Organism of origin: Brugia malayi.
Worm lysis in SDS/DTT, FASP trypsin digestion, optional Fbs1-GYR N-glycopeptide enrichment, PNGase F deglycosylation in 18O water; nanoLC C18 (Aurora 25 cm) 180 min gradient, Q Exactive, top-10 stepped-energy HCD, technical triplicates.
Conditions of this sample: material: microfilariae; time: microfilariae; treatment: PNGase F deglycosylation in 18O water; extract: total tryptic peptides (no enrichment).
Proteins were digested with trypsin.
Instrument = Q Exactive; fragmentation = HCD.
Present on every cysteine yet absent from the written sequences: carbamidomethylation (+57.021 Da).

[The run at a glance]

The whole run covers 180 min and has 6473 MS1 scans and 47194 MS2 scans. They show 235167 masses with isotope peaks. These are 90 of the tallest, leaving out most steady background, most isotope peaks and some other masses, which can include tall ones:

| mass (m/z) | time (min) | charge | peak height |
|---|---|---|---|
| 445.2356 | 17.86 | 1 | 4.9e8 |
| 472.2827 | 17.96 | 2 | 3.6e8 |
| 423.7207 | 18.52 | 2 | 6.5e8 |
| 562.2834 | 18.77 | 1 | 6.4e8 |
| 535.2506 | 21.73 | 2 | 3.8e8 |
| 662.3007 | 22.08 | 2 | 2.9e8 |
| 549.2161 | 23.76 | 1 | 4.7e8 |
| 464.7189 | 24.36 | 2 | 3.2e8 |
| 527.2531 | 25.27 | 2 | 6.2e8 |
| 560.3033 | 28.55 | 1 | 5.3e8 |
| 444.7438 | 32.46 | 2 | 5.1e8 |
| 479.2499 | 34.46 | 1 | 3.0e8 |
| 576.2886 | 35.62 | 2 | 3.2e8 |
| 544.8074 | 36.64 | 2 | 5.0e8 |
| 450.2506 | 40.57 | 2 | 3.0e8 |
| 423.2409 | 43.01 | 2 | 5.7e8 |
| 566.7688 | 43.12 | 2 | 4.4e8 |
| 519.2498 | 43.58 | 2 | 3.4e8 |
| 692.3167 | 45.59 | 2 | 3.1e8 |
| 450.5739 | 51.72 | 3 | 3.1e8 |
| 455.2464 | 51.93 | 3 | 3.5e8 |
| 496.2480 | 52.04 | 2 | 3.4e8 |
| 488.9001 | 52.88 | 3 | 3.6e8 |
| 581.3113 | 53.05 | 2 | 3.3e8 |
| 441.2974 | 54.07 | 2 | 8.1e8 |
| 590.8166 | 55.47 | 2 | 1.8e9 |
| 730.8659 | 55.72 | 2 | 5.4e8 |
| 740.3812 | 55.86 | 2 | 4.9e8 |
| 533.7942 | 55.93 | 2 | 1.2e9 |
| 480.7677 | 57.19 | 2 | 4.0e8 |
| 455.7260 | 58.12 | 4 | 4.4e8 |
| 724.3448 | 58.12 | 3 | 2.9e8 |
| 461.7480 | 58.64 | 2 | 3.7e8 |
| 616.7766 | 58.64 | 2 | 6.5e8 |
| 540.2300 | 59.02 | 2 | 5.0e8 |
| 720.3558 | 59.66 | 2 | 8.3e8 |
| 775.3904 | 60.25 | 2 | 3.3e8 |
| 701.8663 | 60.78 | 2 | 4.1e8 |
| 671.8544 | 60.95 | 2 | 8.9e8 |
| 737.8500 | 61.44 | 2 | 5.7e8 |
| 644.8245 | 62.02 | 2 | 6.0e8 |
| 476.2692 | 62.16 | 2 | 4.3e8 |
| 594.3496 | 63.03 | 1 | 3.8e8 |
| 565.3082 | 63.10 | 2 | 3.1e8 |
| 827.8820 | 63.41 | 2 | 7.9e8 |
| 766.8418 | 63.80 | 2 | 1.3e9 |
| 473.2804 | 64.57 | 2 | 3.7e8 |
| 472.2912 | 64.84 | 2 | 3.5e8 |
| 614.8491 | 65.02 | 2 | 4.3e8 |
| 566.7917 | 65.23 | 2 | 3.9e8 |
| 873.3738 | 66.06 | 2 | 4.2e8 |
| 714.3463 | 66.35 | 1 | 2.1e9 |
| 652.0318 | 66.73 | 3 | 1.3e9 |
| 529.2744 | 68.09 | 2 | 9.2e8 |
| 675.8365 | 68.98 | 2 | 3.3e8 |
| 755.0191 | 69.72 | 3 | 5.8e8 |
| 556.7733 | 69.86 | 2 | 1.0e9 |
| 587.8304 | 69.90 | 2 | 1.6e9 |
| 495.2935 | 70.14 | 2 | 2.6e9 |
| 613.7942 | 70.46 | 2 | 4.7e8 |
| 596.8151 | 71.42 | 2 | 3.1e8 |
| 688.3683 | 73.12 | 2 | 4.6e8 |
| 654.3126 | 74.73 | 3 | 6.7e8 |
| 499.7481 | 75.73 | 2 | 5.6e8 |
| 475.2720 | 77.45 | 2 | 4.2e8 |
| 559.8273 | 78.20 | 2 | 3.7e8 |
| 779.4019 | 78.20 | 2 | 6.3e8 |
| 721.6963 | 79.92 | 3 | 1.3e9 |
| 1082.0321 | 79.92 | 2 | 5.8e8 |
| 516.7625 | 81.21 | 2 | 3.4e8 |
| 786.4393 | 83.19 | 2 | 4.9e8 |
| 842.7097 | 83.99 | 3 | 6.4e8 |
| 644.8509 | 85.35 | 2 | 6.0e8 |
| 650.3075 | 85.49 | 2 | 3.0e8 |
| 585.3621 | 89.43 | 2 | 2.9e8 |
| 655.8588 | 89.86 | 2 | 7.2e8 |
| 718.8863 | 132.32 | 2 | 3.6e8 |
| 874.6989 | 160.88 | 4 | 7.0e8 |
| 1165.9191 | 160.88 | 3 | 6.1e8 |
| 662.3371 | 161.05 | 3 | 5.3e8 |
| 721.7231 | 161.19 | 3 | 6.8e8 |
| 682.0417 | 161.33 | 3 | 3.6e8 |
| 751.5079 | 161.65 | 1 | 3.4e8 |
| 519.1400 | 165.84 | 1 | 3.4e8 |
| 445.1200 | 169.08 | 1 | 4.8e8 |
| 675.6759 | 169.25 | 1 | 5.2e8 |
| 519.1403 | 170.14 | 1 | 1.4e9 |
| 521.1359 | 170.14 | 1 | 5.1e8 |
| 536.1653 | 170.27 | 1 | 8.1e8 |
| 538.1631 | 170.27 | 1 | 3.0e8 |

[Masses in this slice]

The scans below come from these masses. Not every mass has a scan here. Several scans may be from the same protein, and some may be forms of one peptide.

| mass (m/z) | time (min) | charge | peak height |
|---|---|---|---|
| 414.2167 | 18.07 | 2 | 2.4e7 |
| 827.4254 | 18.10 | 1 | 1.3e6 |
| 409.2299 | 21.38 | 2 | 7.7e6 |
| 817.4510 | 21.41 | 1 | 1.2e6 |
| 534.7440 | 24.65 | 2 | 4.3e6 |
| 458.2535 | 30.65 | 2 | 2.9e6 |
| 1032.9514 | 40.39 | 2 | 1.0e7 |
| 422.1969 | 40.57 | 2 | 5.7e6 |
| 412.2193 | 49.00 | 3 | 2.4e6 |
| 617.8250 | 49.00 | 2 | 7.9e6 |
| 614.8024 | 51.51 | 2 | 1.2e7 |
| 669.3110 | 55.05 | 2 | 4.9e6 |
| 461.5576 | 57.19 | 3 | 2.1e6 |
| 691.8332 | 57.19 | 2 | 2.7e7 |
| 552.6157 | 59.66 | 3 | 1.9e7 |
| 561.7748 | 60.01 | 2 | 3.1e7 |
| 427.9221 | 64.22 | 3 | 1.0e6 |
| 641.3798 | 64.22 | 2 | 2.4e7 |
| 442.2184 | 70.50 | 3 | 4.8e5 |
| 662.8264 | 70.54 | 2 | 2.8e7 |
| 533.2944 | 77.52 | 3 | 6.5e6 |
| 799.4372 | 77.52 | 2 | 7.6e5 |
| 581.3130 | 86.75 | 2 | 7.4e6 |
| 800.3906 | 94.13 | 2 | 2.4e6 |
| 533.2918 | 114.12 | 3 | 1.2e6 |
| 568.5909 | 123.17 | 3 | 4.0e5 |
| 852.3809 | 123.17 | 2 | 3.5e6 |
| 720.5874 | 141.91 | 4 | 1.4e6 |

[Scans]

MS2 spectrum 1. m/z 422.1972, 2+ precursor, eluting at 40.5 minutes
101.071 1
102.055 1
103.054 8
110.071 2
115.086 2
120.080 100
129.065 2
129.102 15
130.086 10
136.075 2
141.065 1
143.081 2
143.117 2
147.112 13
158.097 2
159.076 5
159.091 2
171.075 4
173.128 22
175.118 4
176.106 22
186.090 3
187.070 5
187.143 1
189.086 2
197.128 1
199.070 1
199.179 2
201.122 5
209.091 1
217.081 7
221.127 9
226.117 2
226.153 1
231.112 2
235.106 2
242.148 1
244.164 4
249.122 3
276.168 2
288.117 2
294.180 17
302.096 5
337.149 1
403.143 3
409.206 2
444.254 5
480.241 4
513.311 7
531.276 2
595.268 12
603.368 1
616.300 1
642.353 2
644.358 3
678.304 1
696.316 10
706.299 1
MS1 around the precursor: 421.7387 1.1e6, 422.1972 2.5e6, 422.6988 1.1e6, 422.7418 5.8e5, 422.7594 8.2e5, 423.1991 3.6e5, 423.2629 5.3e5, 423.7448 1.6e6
Potential peptides:
- FTDADFK	99%
Protein: Protein disulfide-isomerase (Bma-pdi-3, A0A0J9Y434)
Fragment ions: 147.112 -> y(1)+ | 294.180 -> y(2)+ | 409.206 -> y(3)+ | 480.241 -> y(4)+ | 595.268 -> y(5)+ | 696.316 -> y(6)+ | 249.122 -> b(2)+ | 129.102 -> y(1)-H2O+ | 130.086 -> y(1)-NH3+ | 276.168 -> y(2)-H2O+ | 678.304 -> y(6)-H2O+ | 231.112 -> b(2)-H2O+ | 221.127 -> a(2)+ | 159.076 -> int(DA-CO) | 187.070 -> int(DA) | 189.086 -> int(TD-CO) | 199.070 -> int(TD-H2O) | 217.081 -> int(TD) | 288.117 -> int(TDA) | 302.096 -> int(DAD) | 403.143 -> int(TDAD) | 120.080 -> imm(F)

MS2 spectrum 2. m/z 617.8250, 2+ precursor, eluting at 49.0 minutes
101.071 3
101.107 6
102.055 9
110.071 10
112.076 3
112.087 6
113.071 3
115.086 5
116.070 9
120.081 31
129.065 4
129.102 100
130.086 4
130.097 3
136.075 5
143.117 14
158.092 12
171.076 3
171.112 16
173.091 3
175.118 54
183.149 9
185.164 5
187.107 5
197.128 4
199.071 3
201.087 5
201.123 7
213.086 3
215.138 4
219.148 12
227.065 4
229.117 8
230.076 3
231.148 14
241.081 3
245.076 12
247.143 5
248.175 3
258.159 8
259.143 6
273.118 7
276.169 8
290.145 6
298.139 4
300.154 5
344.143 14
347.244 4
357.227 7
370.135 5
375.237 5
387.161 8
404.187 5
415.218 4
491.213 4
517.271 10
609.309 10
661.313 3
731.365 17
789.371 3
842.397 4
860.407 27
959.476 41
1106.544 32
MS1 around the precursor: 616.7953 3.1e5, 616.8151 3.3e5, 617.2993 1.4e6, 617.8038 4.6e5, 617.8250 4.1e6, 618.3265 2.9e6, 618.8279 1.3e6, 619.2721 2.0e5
Potential peptides:
- KFVEDVINDR	99%
Protein: Protein disulfide-isomerase (Bma-pdi-3, A0A0J9Y434)
Fragment ions: 175.118 -> y(1)+ | 290.145 -> y(2)+ | 404.187 -> y(3)+ | 517.271 -> y(4)+ | 731.365 -> y(6)+ | 860.407 -> y(7)+ | 959.476 -> y(8)+ | 1106.544 -> y(9)+ | 276.169 -> b(2)+ | 375.237 -> b(3)+ | 158.092 -> y(1)-NH3+ | 273.118 -> y(2)-NH3+ | 387.161 -> y(3)-NH3+ | 842.397 -> y(7)-H2O+ | 258.159 -> b(2)-H2O+ | 259.143 -> b(2)-NH3+ | 357.227 -> b(3)-H2O+ | 101.107 -> a(1)+ | 248.175 -> a(2)+ | 347.244 -> a(3)+ | 609.309 -> precursor-NH3++ | 201.123 -> int(VE-CO) | 219.148 -> int(FV-CO) | 227.065 -> int(ED-H2O) | 229.117 -> int(VE) | 230.076 -> int(ND) | 245.076 -> int(ED) | 247.143 -> int(FV) | 344.143 -> int(VED) | 491.213 -> int(FVED) | 102.055 -> imm(E) | 112.087 -> imm(R-NH3) | 120.081 -> imm(F)

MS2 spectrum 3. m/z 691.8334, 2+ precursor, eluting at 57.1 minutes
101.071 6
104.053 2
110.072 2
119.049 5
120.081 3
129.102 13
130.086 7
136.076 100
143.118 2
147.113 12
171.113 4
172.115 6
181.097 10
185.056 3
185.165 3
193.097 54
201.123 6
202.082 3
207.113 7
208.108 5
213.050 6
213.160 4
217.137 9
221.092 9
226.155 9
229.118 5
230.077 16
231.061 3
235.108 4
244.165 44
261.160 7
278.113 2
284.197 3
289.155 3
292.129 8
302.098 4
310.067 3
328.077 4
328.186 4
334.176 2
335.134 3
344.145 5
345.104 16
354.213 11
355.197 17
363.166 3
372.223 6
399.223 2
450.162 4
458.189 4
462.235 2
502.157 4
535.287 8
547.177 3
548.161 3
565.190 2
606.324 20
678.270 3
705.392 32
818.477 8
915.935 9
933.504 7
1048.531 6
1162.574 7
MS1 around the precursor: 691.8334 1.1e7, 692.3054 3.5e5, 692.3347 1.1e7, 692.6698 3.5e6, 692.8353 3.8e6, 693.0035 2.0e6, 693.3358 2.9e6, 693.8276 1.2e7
Potential peptides:
- GYNDDIVAYQPK	99%
Protein: Protein disulfide-isomerase (Bma-pdi-3, A0A0J9Y434)
Fragment ions: 147.113 -> y(1)+ | 244.165 -> y(2)+ | 372.223 -> y(3)+ | 535.287 -> y(4)+ | 606.324 -> y(5)+ | 705.392 -> y(6)+ | 818.477 -> y(7)+ | 933.504 -> y(8)+ | 1048.531 -> y(9)+ | 1162.574 -> y(10)+ | 221.092 -> b(2)+ | 335.134 -> b(3)+ | 450.162 -> b(4)+ | 565.190 -> b(5)+ | 678.270 -> b(6)+ | 129.102 -> y(1)-H2O+ | 130.086 -> y(1)-NH3+ | 226.155 -> y(2)-H2O+ | 354.213 -> y(3)-H2O+ | 355.197 -> y(3)-NH3+ | 547.177 -> b(5)-H2O+ | 548.161 -> b(5)-NH3+ | 193.097 -> a(2)+ | 143.118 -> int(VA-CO) | 171.113 -> int(VA) | 185.165 -> int(IV-CO) | 201.123 -> int(DI-CO) | 202.082 -> int(ND-CO) | 207.113 -> int(AY-CO) | 213.160 -> int(IV) | 229.118 -> int(DI) | 230.077 -> int(ND) | 231.061 -> int(DD) | 235.108 -> int(AY) | 278.113 -> int(YN) | 284.197 -> int(IVA) | 292.129 -> int(YQ) | 328.186 -> int(DIV) | 334.176 -> int(VAY) | 344.145 -> int(DDI) | 345.104 -> int(NDD) | 363.166 -> int(AYQ) | 399.223 -> int(DIVA) | 458.189 -> int(NDDI) | 462.235 -> int(VAYQ) | 101.071 -> imm(Q) | 136.076 -> imm(Y)

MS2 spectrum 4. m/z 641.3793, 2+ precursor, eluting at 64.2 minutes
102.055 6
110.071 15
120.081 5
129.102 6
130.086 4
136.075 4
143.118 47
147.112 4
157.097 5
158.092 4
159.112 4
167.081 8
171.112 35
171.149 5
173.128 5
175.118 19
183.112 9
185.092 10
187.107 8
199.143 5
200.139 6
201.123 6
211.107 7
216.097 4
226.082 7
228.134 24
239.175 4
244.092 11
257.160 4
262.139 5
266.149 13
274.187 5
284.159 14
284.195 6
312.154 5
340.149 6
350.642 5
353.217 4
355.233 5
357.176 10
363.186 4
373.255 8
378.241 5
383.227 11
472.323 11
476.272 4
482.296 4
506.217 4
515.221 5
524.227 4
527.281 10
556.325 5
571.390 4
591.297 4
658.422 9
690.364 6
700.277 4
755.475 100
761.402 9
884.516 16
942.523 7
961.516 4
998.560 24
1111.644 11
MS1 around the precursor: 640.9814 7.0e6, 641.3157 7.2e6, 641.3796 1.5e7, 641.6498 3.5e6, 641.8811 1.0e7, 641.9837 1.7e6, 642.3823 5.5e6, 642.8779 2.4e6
Potential peptides:
- AVLNEPSVVVVR	99%
Protein: Bm10770 (Bm10770, A0A0H5SAT5)
Fragment ions: 175.118 -> y(1)+ | 274.187 -> y(2)+ | 373.255 -> y(3)+ | 472.323 -> y(4)+ | 571.390 -> y(5)+ | 658.422 -> y(6)+ | 755.475 -> y(7)+ | 378.241 -> y(7)++ | 884.516 -> y(8)+ | 998.560 -> y(9)+ | 1111.644 -> y(10)+ | 556.325 -> y(10)++ | 171.112 -> b(2)+ | 284.195 -> b(3)+ | 527.281 -> b(5)+ | 158.092 -> y(1)-NH3+ | 257.160 -> y(2)-NH3+ | 143.118 -> a(2)+ | 157.097 -> int(PS-CO) | 159.112 -> int(SV-CO) | 167.081 -> int(PS-H2O) | 171.149 -> int(VV-CO) | 185.092 -> int(PS) | 187.107 -> int(SV) | 199.143 -> int(VV) | 200.139 -> int(LN-CO) | 216.097 -> int(NE-CO) | 226.082 -> int(NE-H2O) | 228.134 -> int(LN) | 244.092 -> int(NE) | 266.149 -> int(PSV-H2O) | 284.159 -> int(PSV) | 357.176 -> int(LNE) | 383.227 -> int(PSVV) | 482.296 -> int(PSVVV) | 102.055 -> imm(E)
Another precursor seems to contribute: EEAHHNLESLAVDLTDK, 3+, precursor 640.98. Ions: 147.112 -> y(1)+ | 262.139 -> y(2)+ | 363.186 -> y(3)+ | 476.272 -> y(4)+ | 591.297 -> y(5)+ | 690.364 -> y(6)+ | 761.402 -> y(7)+ | 961.516 -> y(9)+

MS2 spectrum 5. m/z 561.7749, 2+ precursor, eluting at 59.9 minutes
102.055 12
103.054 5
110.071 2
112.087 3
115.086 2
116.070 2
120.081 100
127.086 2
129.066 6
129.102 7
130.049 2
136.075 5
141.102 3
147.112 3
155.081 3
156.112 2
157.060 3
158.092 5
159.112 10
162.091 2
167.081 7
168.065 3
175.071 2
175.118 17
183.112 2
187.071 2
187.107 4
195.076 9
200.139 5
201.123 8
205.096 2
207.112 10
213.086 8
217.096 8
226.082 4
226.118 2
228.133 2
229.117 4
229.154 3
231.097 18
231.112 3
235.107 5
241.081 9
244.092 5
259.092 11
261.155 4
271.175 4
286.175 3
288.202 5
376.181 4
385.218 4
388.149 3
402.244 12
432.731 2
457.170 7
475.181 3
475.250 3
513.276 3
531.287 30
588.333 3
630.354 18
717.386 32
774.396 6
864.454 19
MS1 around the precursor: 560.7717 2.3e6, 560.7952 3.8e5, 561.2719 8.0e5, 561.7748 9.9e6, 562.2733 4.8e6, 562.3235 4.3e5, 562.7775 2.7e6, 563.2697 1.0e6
Potential peptides:
- EEFSVENLR	99%
Protein: Protein disulfide-isomerase (Bma-pdi-3, A0A0J9Y434)
Fragment ions: 175.118 -> y(1)+ | 288.202 -> y(2)+ | 402.244 -> y(3)+ | 531.287 -> y(4)+ | 630.354 -> y(5)+ | 717.386 -> y(6)+ | 864.454 -> y(7)+ | 432.731 -> y(7)++ | 259.092 -> b(2)+ | 158.092 -> y(1)-NH3+ | 271.175 -> y(2)-NH3+ | 385.218 -> y(3)-NH3+ | 513.276 -> y(4)-H2O+ | 241.081 -> b(2)-H2O+ | 388.149 -> b(3)-H2O+ | 475.181 -> b(4)-H2O+ | 102.055 -> a(1)+ | 231.097 -> a(2)+ | 159.112 -> int(SV-CO) | 187.107 -> int(SV) | 200.139 -> int(NL-CO) | 201.123 -> int(VE-CO) | 207.112 -> int(FS-CO) | 217.096 -> int(FS-H2O) | 226.082 -> int(EN-H2O) | 228.133 -> int(NL) | 229.117 -> int(VE) | 235.107 -> int(FS) | 244.092 -> int(EN) | 112.087 -> imm(R-NH3) | 120.081 -> imm(F)

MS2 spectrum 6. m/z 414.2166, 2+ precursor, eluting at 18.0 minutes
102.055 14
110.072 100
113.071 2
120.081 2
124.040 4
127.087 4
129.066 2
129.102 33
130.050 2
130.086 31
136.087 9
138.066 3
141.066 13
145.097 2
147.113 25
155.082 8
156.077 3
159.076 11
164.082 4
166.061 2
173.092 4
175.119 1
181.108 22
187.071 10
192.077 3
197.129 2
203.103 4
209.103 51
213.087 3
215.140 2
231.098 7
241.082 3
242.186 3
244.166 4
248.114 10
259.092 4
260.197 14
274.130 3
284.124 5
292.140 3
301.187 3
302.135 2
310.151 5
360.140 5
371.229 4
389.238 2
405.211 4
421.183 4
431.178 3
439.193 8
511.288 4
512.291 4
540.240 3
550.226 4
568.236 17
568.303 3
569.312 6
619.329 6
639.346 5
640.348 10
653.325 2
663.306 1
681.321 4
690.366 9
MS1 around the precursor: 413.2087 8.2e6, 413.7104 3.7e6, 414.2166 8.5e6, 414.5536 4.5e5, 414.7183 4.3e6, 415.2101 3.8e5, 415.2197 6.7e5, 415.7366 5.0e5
Potential peptides:
- HATEELK	99%
Protein: Protein disulfide-isomerase (Bma-pdi-3, A0A0J9Y434)
Fragment ions: 147.113 -> y(1)+ | 260.197 -> y(2)+ | 389.238 -> y(3)+ | 619.329 -> y(5)+ | 690.366 -> y(6)+ | 209.103 -> b(2)+ | 310.151 -> b(3)+ | 439.193 -> b(4)+ | 568.236 -> b(5)+ | 681.321 -> b(6)+ | 129.102 -> y(1)-H2O+ | 130.086 -> y(1)-NH3+ | 242.186 -> y(2)-H2O+ | 371.229 -> y(3)-H2O+ | 292.140 -> b(3)-H2O+ | 421.183 -> b(4)-H2O+ | 550.226 -> b(5)-H2O+ | 663.306 -> b(6)-H2O+ | 181.108 -> a(2)+ | 540.240 -> a(5)+ | 653.325 -> a(6)+ | 405.211 -> precursor-H2O++ | 145.097 -> int(AT-CO) | 155.082 -> int(AT-H2O) | 173.092 -> int(AT) | 203.103 -> int(TE-CO) | 213.087 -> int(TE-H2O) | 231.098 -> int(TE) | 241.082 -> int(EE-H2O) | 259.092 -> int(EE) | 284.124 -> int(ATE-H2O) | 302.135 -> int(ATE) | 360.140 -> int(TEE) | 431.178 -> int(ATEE) | 102.055 -> imm(E) | 110.072 -> imm(H)

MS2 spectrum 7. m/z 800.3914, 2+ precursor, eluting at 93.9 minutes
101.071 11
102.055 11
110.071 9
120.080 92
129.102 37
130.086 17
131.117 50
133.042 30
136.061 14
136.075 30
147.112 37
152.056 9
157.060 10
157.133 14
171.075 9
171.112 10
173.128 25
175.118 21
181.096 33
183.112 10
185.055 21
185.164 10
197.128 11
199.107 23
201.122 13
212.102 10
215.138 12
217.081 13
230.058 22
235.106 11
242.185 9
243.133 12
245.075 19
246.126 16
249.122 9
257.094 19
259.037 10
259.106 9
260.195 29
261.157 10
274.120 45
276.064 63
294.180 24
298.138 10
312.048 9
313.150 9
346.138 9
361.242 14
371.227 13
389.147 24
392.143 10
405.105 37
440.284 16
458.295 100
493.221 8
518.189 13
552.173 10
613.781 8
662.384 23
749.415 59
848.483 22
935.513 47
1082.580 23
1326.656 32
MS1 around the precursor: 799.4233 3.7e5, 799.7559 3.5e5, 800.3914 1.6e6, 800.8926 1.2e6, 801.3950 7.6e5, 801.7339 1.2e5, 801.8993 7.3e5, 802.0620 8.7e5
Potential peptides:
- ICDEFSVSGFPTLK	99%
Protein: Protein disulfide-isomerase (Bma-pdi-3, A0A0J9Y434)
Fragment ions: 147.112 -> y(1)+ | 260.195 -> y(2)+ | 361.242 -> y(3)+ | 458.295 -> y(4)+ | 662.384 -> y(6)+ | 749.415 -> y(7)+ | 848.483 -> y(8)+ | 935.513 -> y(9)+ | 1082.580 -> y(10)+ | 1326.656 -> y(12)+ | 274.120 -> b(2)+ | 389.147 -> b(3)+ | 518.189 -> b(4)+ | 129.102 -> y(1)-H2O+ | 130.086 -> y(1)-NH3+ | 242.185 -> y(2)-H2O+ | 440.284 -> y(4)-H2O+ | 246.126 -> a(2)+ | 171.112 -> int(PT-CO) | 181.096 -> int(PT-H2O) | 197.128 -> int(TL-H2O) | 199.107 -> int(PT) | 215.138 -> int(TL) | 217.081 -> int(DE-CO) | 235.106 -> int(FS) | 245.075 -> int(DE) | 276.064 -> int(CD) | 392.143 -> int(DEF) | 405.105 -> int(CDE) | 552.173 -> int(CDEF) | 102.055 -> imm(E) | 120.080 -> imm(F) | 133.042 -> imm(C(cam))

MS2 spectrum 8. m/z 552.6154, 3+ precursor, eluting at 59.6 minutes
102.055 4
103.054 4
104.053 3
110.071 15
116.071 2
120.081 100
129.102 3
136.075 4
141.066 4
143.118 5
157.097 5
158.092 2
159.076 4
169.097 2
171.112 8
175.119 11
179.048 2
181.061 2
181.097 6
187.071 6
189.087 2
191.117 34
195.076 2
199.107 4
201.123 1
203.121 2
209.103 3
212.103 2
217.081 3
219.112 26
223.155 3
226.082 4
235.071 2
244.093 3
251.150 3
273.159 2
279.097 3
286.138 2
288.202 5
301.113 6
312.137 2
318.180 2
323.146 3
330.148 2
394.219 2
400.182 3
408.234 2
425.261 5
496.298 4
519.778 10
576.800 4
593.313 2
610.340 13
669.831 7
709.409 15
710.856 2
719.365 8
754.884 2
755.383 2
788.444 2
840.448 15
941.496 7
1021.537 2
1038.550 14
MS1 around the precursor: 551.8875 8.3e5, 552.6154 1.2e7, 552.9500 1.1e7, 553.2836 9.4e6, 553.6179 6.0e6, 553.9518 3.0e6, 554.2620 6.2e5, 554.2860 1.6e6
Potential peptides: not identified

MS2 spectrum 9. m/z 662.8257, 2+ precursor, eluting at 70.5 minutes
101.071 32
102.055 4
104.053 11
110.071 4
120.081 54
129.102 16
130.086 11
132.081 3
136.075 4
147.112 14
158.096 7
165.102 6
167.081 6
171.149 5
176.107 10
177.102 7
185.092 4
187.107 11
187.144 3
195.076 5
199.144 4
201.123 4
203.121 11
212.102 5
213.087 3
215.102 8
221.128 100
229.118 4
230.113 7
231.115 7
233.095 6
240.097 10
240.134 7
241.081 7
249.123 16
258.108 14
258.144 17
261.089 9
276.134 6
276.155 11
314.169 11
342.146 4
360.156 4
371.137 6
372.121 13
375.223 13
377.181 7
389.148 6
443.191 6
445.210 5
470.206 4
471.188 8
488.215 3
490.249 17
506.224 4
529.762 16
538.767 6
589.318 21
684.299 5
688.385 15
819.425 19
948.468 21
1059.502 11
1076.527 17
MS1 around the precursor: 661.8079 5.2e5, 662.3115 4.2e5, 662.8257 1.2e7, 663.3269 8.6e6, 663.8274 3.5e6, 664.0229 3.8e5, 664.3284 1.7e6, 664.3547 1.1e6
Potential peptides:
- TFQEMVVDVEK	99%
Protein: Protein disulfide-isomerase (Bma-pdi-3, A0A0J9Y434)
Fragment ions: 147.112 -> y(1)+ | 276.155 -> y(2)+ | 375.223 -> y(3)+ | 490.249 -> y(4)+ | 589.318 -> y(5)+ | 688.385 -> y(6)+ | 819.425 -> y(7)+ | 948.468 -> y(8)+ | 1076.527 -> y(9)+ | 538.767 -> y(9)++ | 249.123 -> b(2)+ | 377.181 -> b(3)+ | 506.224 -> b(4)+ | 129.102 -> y(1)-H2O+ | 130.086 -> y(1)-NH3+ | 258.144 -> y(2)-H2O+ | 1059.502 -> y(9)-NH3+ | 529.762 -> y(9)-H2O++ | 231.115 -> b(2)-H2O+ | 360.156 -> b(3)-NH3+ | 488.215 -> b(4)-H2O+ | 221.128 -> a(2)+ | 171.149 -> int(VV-CO) | 187.107 -> int(VD-CO) | 199.144 -> int(VV) | 201.123 -> int(VE-CO) | 215.102 -> int(VD) | 229.118 -> int(VE) | 230.113 -> int(QE-CO) | 233.095 -> int(EM-CO) | 240.097 -> int(QE-H2O) | 258.108 -> int(QE) | 261.089 -> int(EM) | 276.134 -> int(FQ) | 314.169 -> int(VVD) | 371.137 -> int(QEM-H2O) | 389.148 -> int(QEM) | 445.210 -> int(MVVD) | 101.071 -> imm(Q) | 102.055 -> imm(E) | 104.053 -> imm(M) | 120.081 -> imm(F)

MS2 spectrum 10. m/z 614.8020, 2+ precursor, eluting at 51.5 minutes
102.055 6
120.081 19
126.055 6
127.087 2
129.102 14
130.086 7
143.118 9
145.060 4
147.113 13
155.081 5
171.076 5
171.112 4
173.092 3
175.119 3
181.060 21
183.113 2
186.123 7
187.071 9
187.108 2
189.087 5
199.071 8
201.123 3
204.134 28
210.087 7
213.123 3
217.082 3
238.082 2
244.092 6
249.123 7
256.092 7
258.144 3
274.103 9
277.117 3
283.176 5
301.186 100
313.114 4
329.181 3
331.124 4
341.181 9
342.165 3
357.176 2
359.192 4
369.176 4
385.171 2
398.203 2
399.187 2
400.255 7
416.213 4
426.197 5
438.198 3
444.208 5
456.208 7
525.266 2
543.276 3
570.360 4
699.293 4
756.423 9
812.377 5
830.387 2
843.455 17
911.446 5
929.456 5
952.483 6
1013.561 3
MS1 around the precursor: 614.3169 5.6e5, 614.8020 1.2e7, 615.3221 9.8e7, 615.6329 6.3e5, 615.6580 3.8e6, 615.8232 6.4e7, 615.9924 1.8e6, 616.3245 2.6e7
Potential peptides:
- FESSNTFLQR	60%
Protein: Bm10770 (Bm10770, A0A0H5SAT5), if the peptide is right
Fragment ions: 175.119 -> y(1)+ | 952.483 -> y(8)+ | 277.117 -> b(2)+ | 249.123 -> a(2)+ | 102.055 -> imm(E) | 120.081 -> imm(F)

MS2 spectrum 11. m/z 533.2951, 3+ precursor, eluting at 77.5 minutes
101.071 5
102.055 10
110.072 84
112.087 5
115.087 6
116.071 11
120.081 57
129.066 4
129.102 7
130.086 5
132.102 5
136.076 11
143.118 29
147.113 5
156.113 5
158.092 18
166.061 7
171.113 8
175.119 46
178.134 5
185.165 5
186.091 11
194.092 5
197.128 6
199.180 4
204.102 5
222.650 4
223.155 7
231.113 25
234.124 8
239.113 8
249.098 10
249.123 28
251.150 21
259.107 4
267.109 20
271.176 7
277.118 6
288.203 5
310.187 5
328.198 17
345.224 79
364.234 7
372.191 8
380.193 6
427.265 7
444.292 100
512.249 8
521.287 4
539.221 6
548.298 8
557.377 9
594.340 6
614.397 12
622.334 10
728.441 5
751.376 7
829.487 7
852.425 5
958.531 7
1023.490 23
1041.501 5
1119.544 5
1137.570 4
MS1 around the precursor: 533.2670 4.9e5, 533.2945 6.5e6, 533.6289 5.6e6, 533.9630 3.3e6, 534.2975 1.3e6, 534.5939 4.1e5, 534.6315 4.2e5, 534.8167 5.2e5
Potential peptides:
- EFLLHETNGLVGIR	99%
Protein: Protein disulfide-isomerase (Bma-pdi-3, A0A0J9Y434)
Fragment ions: 175.119 -> y(1)+ | 288.203 -> y(2)+ | 345.224 -> y(3)+ | 444.292 -> y(4)+ | 222.650 -> y(4)++ | 557.377 -> y(5)+ | 614.397 -> y(6)+ | 728.441 -> y(7)+ | 829.487 -> y(8)+ | 958.531 -> y(9)+ | 548.298 -> y(10)++ | 277.118 -> b(2)+ | 1041.501 -> b(9)+ | 158.092 -> y(1)-NH3+ | 271.176 -> y(2)-NH3+ | 328.198 -> y(3)-NH3+ | 427.265 -> y(4)-NH3+ | 259.107 -> b(2)-H2O+ | 372.191 -> b(3)-H2O+ | 622.334 -> b(5)-H2O+ | 751.376 -> b(6)-H2O+ | 852.425 -> b(7)-H2O+ | 1023.490 -> b(9)-H2O+ | 512.249 -> b(9)-H2O++ | 102.055 -> a(1)+ | 249.123 -> a(2)+ | 143.118 -> int(GL-CO) | 171.113 -> int(GL) | 223.155 -> int(LH-CO) | 239.113 -> int(HE-CO) | 249.098 -> int(HE-H2O) | 251.150 -> int(LH) | 267.109 -> int(HE) | 364.234 -> int(LLH) | 380.193 -> int(LHE) | 110.072 -> imm(H) | 112.087 -> imm(R-NH3) | 120.081 -> imm(F)

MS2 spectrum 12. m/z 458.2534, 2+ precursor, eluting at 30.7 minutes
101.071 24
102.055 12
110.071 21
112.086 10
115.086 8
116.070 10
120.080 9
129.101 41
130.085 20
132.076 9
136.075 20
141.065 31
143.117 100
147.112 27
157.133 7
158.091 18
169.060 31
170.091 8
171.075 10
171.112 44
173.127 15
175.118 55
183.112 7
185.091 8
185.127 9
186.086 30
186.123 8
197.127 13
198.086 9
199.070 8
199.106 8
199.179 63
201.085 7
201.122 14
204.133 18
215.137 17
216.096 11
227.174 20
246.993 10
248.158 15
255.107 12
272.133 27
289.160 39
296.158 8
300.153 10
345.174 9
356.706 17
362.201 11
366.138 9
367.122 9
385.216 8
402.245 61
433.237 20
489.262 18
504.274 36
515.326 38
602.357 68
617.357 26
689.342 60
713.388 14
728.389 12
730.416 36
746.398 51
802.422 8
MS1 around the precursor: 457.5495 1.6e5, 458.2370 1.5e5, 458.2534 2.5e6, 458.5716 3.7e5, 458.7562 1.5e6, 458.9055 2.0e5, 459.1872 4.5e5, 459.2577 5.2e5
Potential peptides:
- ANQSLINR	99%
Protein: Bm10770 (Bm10770, A0A0H5SAT5)
Fragment ions: 175.118 -> y(1)+ | 289.160 -> y(2)+ | 402.245 -> y(3)+ | 515.326 -> y(4)+ | 602.357 -> y(5)+ | 730.416 -> y(6)+ | 186.086 -> b(2)+ | 272.133 -> y(2)-NH3+ | 385.216 -> y(3)-NH3+ | 713.388 -> y(6)-NH3+ | 356.706 -> y(6)-H2O++ | 169.060 -> b(2)-NH3+ | 158.091 -> a(2)+ | 101.071 -> imm(Q) | 112.086 -> imm(R-NH3)

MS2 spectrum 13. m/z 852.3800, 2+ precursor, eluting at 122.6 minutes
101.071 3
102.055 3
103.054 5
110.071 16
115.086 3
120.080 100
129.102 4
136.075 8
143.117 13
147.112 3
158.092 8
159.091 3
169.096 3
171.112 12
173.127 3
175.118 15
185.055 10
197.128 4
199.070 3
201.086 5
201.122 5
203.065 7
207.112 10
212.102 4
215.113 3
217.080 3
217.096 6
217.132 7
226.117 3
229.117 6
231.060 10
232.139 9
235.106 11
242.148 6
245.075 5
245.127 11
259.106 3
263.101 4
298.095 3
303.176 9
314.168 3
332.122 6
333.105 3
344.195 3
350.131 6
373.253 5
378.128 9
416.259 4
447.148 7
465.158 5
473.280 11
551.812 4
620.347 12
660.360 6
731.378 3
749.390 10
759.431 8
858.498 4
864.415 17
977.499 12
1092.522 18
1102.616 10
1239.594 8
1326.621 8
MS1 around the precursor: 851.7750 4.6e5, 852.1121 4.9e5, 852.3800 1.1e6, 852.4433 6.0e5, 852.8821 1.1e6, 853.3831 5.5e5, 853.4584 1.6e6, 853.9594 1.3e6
Potential peptides:
- DDFSFDLDEFGLAGR	99%
Protein: Protein disulfide-isomerase (Bma-pdi-3, A0A0J9Y434)
Fragment ions: 175.118 -> y(1)+ | 232.139 -> y(2)+ | 303.176 -> y(3)+ | 416.259 -> y(4)+ | 473.280 -> y(5)+ | 620.347 -> y(6)+ | 749.390 -> y(7)+ | 864.415 -> y(8)+ | 977.499 -> y(9)+ | 1092.522 -> y(10)+ | 1239.594 -> y(11)+ | 1326.621 -> y(12)+ | 231.060 -> b(2)+ | 378.128 -> b(3)+ | 465.158 -> b(4)+ | 158.092 -> y(1)-NH3+ | 215.113 -> y(2)-NH3+ | 731.378 -> y(7)-H2O+ | 447.148 -> b(4)-H2O+ | 203.065 -> a(2)+ | 350.131 -> a(3)+ | 143.117 -> int(GL-CO) | 171.112 -> int(GL) | 201.122 -> int(DL-CO) | 207.112 -> int(FS-CO) | 217.080 -> int(DE-CO) | 217.096 -> int(FS-H2O) | 229.117 -> int(DL) | 235.106 -> int(FS) | 242.148 -> int(GLA) | 245.075 -> int(DE) | 263.101 -> int(DF) | 102.055 -> imm(E) | 120.080 -> imm(F)

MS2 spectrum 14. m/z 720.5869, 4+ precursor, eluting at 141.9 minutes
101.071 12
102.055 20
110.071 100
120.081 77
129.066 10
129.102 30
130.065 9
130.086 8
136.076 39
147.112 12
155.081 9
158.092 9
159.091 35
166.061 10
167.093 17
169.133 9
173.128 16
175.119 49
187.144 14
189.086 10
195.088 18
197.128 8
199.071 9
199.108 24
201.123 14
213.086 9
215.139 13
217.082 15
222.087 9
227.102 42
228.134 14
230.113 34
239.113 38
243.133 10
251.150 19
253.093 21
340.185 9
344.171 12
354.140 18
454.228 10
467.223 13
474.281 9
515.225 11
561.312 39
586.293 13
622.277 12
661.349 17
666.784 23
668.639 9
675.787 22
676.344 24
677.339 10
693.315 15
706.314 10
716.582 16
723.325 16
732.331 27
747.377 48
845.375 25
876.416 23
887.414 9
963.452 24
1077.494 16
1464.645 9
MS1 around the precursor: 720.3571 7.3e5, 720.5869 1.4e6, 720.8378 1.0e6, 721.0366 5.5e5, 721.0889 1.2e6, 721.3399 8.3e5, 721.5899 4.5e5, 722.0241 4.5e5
Potential peptides:
- THDLFYHDYGTLPELNSEADSLWR	99%
Protein: Pleiotropic regulator 1 (bma-plrg-1, A0A0K0IYL0)
Fragment ions: 175.119 -> y(1)+ | 474.281 -> y(3)+ | 561.312 -> y(4)+ | 676.344 -> y(5)+ | 747.377 -> y(6)+ | 876.416 -> y(7)+ | 963.452 -> y(8)+ | 1077.494 -> y(9)+ | 239.113 -> b(2)+ | 354.140 -> b(3)+ | 467.223 -> b(4)+ | 515.225 -> b(8)++ | 675.787 -> b(11)++ | 732.331 -> b(12)++ | 845.375 -> b(14)++ | 668.639 -> b(17)+++ | 158.092 -> y(1)-NH3+ | 344.171 -> y(2)-NH3+ | 666.784 -> b(11)-H2O++ | 723.325 -> b(12)-H2O++ | 173.128 -> int(SL-CO) | 187.144 -> int(TL-CO) | 189.086 -> int(SE-CO) | 197.128 -> int(TL-H2O) | 199.071 -> int(SE-H2O) | 199.108 -> int(PE-CO) | 201.123 -> int(SL) | 215.139 -> int(TL) | 217.082 -> int(SE) | 227.102 -> int(PE) | 228.134 -> int(LN) | 243.133 -> int(EL) | 253.093 -> int(HD) | 340.185 -> int(LPE) | 454.228 -> int(PELN) | 102.055 -> imm(E) | 110.071 -> imm(H) | 120.081 -> imm(F) | 136.076 -> imm(Y) | 159.091 -> imm(W)

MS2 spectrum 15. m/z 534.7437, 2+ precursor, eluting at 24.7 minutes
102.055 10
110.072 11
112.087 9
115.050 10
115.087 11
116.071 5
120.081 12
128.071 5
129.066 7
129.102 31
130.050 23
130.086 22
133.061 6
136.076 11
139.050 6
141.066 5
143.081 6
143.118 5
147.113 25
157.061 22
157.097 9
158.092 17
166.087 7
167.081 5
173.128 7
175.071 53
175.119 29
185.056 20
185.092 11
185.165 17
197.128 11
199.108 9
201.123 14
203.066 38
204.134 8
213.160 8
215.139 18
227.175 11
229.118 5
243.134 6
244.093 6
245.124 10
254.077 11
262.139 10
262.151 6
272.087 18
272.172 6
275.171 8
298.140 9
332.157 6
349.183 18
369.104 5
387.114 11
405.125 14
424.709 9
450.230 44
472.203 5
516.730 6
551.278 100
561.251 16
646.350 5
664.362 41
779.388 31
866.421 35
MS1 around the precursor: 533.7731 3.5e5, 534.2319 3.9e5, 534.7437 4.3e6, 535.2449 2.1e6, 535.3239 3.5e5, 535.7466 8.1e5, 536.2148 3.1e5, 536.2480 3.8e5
Potential peptides:
- DSSDLTTSSR	99%
Protein: Pleiotropic regulator 1 (bma-plrg-1, A0A0K0IYL0)
Fragment ions: 175.119 -> y(1)+ | 262.151 -> y(2)+ | 349.183 -> y(3)+ | 450.230 -> y(4)+ | 551.278 -> y(5)+ | 664.362 -> y(6)+ | 779.388 -> y(7)+ | 866.421 -> y(8)+ | 203.066 -> b(2)+ | 405.125 -> b(4)+ | 158.092 -> y(1)-NH3+ | 245.124 -> y(2)-NH3+ | 332.157 -> y(3)-NH3+ | 646.350 -> y(6)-H2O+ | 424.709 -> y(8)-H2O++ | 185.056 -> b(2)-H2O+ | 272.087 -> b(3)-H2O+ | 387.114 -> b(4)-H2O+ | 175.071 -> a(2)+ | 197.128 -> int(LT-H2O) | 201.123 -> int(DL-CO) | 215.139 -> int(LT) | 229.118 -> int(DL) | 112.087 -> imm(R-NH3)

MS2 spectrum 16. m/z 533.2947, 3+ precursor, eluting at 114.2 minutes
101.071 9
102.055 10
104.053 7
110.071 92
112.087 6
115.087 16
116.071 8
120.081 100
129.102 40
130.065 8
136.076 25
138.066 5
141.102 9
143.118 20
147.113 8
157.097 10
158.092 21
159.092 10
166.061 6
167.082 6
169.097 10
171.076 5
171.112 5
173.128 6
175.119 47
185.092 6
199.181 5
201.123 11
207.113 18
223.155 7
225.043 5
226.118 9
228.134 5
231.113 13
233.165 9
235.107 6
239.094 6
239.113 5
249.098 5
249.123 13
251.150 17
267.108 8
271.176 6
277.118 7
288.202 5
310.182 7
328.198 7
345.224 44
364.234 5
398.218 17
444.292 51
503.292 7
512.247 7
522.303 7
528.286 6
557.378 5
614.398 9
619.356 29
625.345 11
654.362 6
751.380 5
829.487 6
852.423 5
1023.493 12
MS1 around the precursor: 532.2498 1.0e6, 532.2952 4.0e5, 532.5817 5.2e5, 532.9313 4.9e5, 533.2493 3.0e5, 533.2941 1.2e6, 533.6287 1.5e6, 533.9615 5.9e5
The same precursor as scan 11, but 37 min later. The peaks in common include that scan's b(2)+, y(1)+, y(2)+, y(3)+, y(4)+, y(5)+, y(6)+ and y(8)+.
Potential peptides:
- EFLLHETNGLVGIR	99%
Protein: Protein disulfide-isomerase (Bma-pdi-3, A0A0J9Y434)
Fragment ions: 175.119 -> y(1)+ | 288.202 -> y(2)+ | 345.224 -> y(3)+ | 444.292 -> y(4)+ | 557.378 -> y(5)+ | 614.398 -> y(6)+ | 829.487 -> y(8)+ | 277.118 -> b(2)+ | 158.092 -> y(1)-NH3+ | 271.176 -> y(2)-NH3+ | 328.198 -> y(3)-NH3+ | 751.380 -> b(6)-H2O+ | 852.423 -> b(7)-H2O+ | 1023.493 -> b(9)-H2O+ | 512.247 -> b(9)-H2O++ | 102.055 -> a(1)+ | 249.123 -> a(2)+ | 129.102 -> int(VG-CO) | 143.118 -> int(GL-CO) | 157.097 -> int(VG) | 171.112 -> int(GL) | 223.155 -> int(LH-CO) | 239.113 -> int(HE-CO) | 249.098 -> int(HE-H2O) | 251.150 -> int(LH) | 267.108 -> int(HE) | 364.234 -> int(LLH) | 110.071 -> imm(H) | 112.087 -> imm(R-NH3) | 120.081 -> imm(F)

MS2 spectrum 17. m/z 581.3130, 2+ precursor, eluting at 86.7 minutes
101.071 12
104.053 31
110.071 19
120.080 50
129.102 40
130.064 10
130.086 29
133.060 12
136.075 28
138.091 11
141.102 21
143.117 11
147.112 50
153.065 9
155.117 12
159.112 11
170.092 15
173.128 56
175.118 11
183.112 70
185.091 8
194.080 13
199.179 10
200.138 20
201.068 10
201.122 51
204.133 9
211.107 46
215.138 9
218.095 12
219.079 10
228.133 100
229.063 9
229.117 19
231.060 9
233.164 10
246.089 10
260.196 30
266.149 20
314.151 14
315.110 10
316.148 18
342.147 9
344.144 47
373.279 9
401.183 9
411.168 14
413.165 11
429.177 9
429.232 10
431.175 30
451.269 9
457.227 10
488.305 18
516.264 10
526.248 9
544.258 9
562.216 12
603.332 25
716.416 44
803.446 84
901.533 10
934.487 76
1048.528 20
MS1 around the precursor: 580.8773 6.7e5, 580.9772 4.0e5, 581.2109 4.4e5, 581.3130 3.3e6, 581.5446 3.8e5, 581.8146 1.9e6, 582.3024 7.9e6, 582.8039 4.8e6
Potential peptides:
- LNMSLDDIIK	99%
Protein: Bm10770 (Bm10770, A0A0H5SAT5)
Fragment ions: 147.112 -> y(1)+ | 260.196 -> y(2)+ | 373.279 -> y(3)+ | 488.305 -> y(4)+ | 603.332 -> y(5)+ | 716.416 -> y(6)+ | 803.446 -> y(7)+ | 934.487 -> y(8)+ | 1048.528 -> y(9)+ | 228.133 -> b(2)+ | 129.102 -> y(1)-H2O+ | 130.086 -> y(1)-NH3+ | 211.107 -> b(2)-NH3+ | 342.147 -> b(3)-NH3+ | 429.177 -> b(4)-NH3+ | 200.138 -> a(2)+ | 173.128 -> int(SL-CO) | 183.112 -> int(SL-H2O) | 201.068 -> int(MS-H2O) | 201.122 -> int(SL) | 218.095 -> int(NM-CO) | 219.079 -> int(MS) | 229.117 -> int(LD) | 231.060 -> int(DD) | 246.089 -> int(NM) | 316.148 -> int(SLD) | 344.144 -> int(LDD) | 431.175 -> int(SLDD) | 457.227 -> int(LDDI) | 104.053 -> imm(M)

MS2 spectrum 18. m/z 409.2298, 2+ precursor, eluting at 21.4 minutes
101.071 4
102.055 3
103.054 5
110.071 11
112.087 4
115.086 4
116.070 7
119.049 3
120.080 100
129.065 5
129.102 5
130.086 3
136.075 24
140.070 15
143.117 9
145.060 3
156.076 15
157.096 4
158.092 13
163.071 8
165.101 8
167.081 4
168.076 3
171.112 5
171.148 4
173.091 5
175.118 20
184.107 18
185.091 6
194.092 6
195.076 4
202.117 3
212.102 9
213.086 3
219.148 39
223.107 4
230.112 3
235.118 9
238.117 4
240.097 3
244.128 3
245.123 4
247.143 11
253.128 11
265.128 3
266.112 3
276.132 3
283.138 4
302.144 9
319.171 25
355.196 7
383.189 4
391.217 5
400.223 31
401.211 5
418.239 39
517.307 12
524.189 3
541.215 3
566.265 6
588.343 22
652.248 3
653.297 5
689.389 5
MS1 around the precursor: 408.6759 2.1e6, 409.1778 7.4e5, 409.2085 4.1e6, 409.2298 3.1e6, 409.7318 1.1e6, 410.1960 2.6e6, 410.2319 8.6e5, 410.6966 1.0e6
Potential peptides:
- QTAVVGSR	99%
Protein: Bm10770 (Bm10770, A0A0H5SAT5)
Fragment ions: 175.118 -> y(1)+ | 319.171 -> y(3)+ | 418.239 -> y(4)+ | 517.307 -> y(5)+ | 588.343 -> y(6)+ | 689.389 -> y(7)+ | 230.112 -> b(2)+ | 158.092 -> y(1)-NH3+ | 245.123 -> y(2)-NH3+ | 302.144 -> y(3)-NH3+ | 401.211 -> y(4)-NH3+ | 212.102 -> b(2)-H2O+ | 213.086 -> b(2)-NH3+ | 283.138 -> b(3)-H2O+ | 383.189 -> b(4)-NH3+ | 101.071 -> a(1)+ | 202.117 -> a(2)+ | 244.128 -> int(VGS) | 112.087 -> imm(R-NH3)

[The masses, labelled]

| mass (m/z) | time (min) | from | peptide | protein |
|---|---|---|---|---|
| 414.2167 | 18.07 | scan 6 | HATEELK | Bma-pdi-3 |
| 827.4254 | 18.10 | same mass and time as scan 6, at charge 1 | HATEELK | Bma-pdi-3 |
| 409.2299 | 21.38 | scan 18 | QTAVVGSR | Bm10770 (A0A0H5SAT5) |
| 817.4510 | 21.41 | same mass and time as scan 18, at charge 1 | QTAVVGSR | Bm10770 (A0A0H5SAT5) |
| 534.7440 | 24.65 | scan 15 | DSSDLTTSSR | bma-plrg-1 |
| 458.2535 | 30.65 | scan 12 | ANQSLINR | Bm10770 (A0A0H5SAT5) |
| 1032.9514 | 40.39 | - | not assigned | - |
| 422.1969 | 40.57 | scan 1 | FTDADFK | Bma-pdi-3 |
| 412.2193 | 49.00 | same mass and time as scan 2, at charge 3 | KFVEDVINDR | Bma-pdi-3 |
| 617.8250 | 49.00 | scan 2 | KFVEDVINDR | Bma-pdi-3 |
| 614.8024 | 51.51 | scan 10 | FESSNTFLQR (uncertain) | Bm10770 (A0A0H5SAT5), if the peptide is right |
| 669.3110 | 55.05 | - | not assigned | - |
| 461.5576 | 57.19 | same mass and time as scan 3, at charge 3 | GYNDDIVAYQPK | Bma-pdi-3 |
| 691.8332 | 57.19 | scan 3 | GYNDDIVAYQPK | Bma-pdi-3 |
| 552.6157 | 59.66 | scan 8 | not assigned | - |
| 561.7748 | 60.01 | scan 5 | EEFSVENLR | Bma-pdi-3 |
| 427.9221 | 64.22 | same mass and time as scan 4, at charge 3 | AVLNEPSVVVVR | Bm10770 (A0A0H5SAT5) |
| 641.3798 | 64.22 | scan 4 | AVLNEPSVVVVR | Bm10770 (A0A0H5SAT5) |
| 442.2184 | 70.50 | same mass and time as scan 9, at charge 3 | TFQEMVVDVEK | Bma-pdi-3 |
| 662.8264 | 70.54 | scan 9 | TFQEMVVDVEK | Bma-pdi-3 |
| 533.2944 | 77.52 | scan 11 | EFLLHETNGLVGIR | Bma-pdi-3 |
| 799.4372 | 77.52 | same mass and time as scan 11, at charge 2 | EFLLHETNGLVGIR | Bma-pdi-3 |
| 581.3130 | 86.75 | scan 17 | LNMSLDDIIK | Bm10770 (A0A0H5SAT5) |
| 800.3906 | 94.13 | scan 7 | ICDEFSVSGFPTLK | Bma-pdi-3 |
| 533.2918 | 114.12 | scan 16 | EFLLHETNGLVGIR | Bma-pdi-3 |
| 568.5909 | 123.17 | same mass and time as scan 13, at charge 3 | DDFSFDLDEFGLAGR | Bma-pdi-3 |
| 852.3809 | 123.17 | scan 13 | DDFSFDLDEFGLAGR | Bma-pdi-3 |
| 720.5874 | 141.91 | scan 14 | THDLFYHDYGTLPELNSEADSLWR | bma-plrg-1 |

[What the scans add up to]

- Scans 1, 2, 3, 5, 6, 7, 9, 11, 13 and 16: 9 peptides of Protein disulfide-isomerase (Bma-pdi-3, A0A0J9Y434). These scans cover residues 33-39, 94-107, 199-210, 234-247, 302-316, 336-354, 378-388 and 476-482 of its 497 residues.
- Scans 4, 12, 17 and 18: 4 peptides of Bm10770 (Bm10770, A0A0H5SAT5). These scans cover residues 10-19, 90-97, 124-131 and 242-253 of its 339 residues. Scan 10 may belong here too.
- Scans 14 and 15: 2 peptides of Pleiotropic regulator 1 (bma-plrg-1, A0A0K0IYL0). These scans cover residues 46-69 and 129-138 of its 484 residues.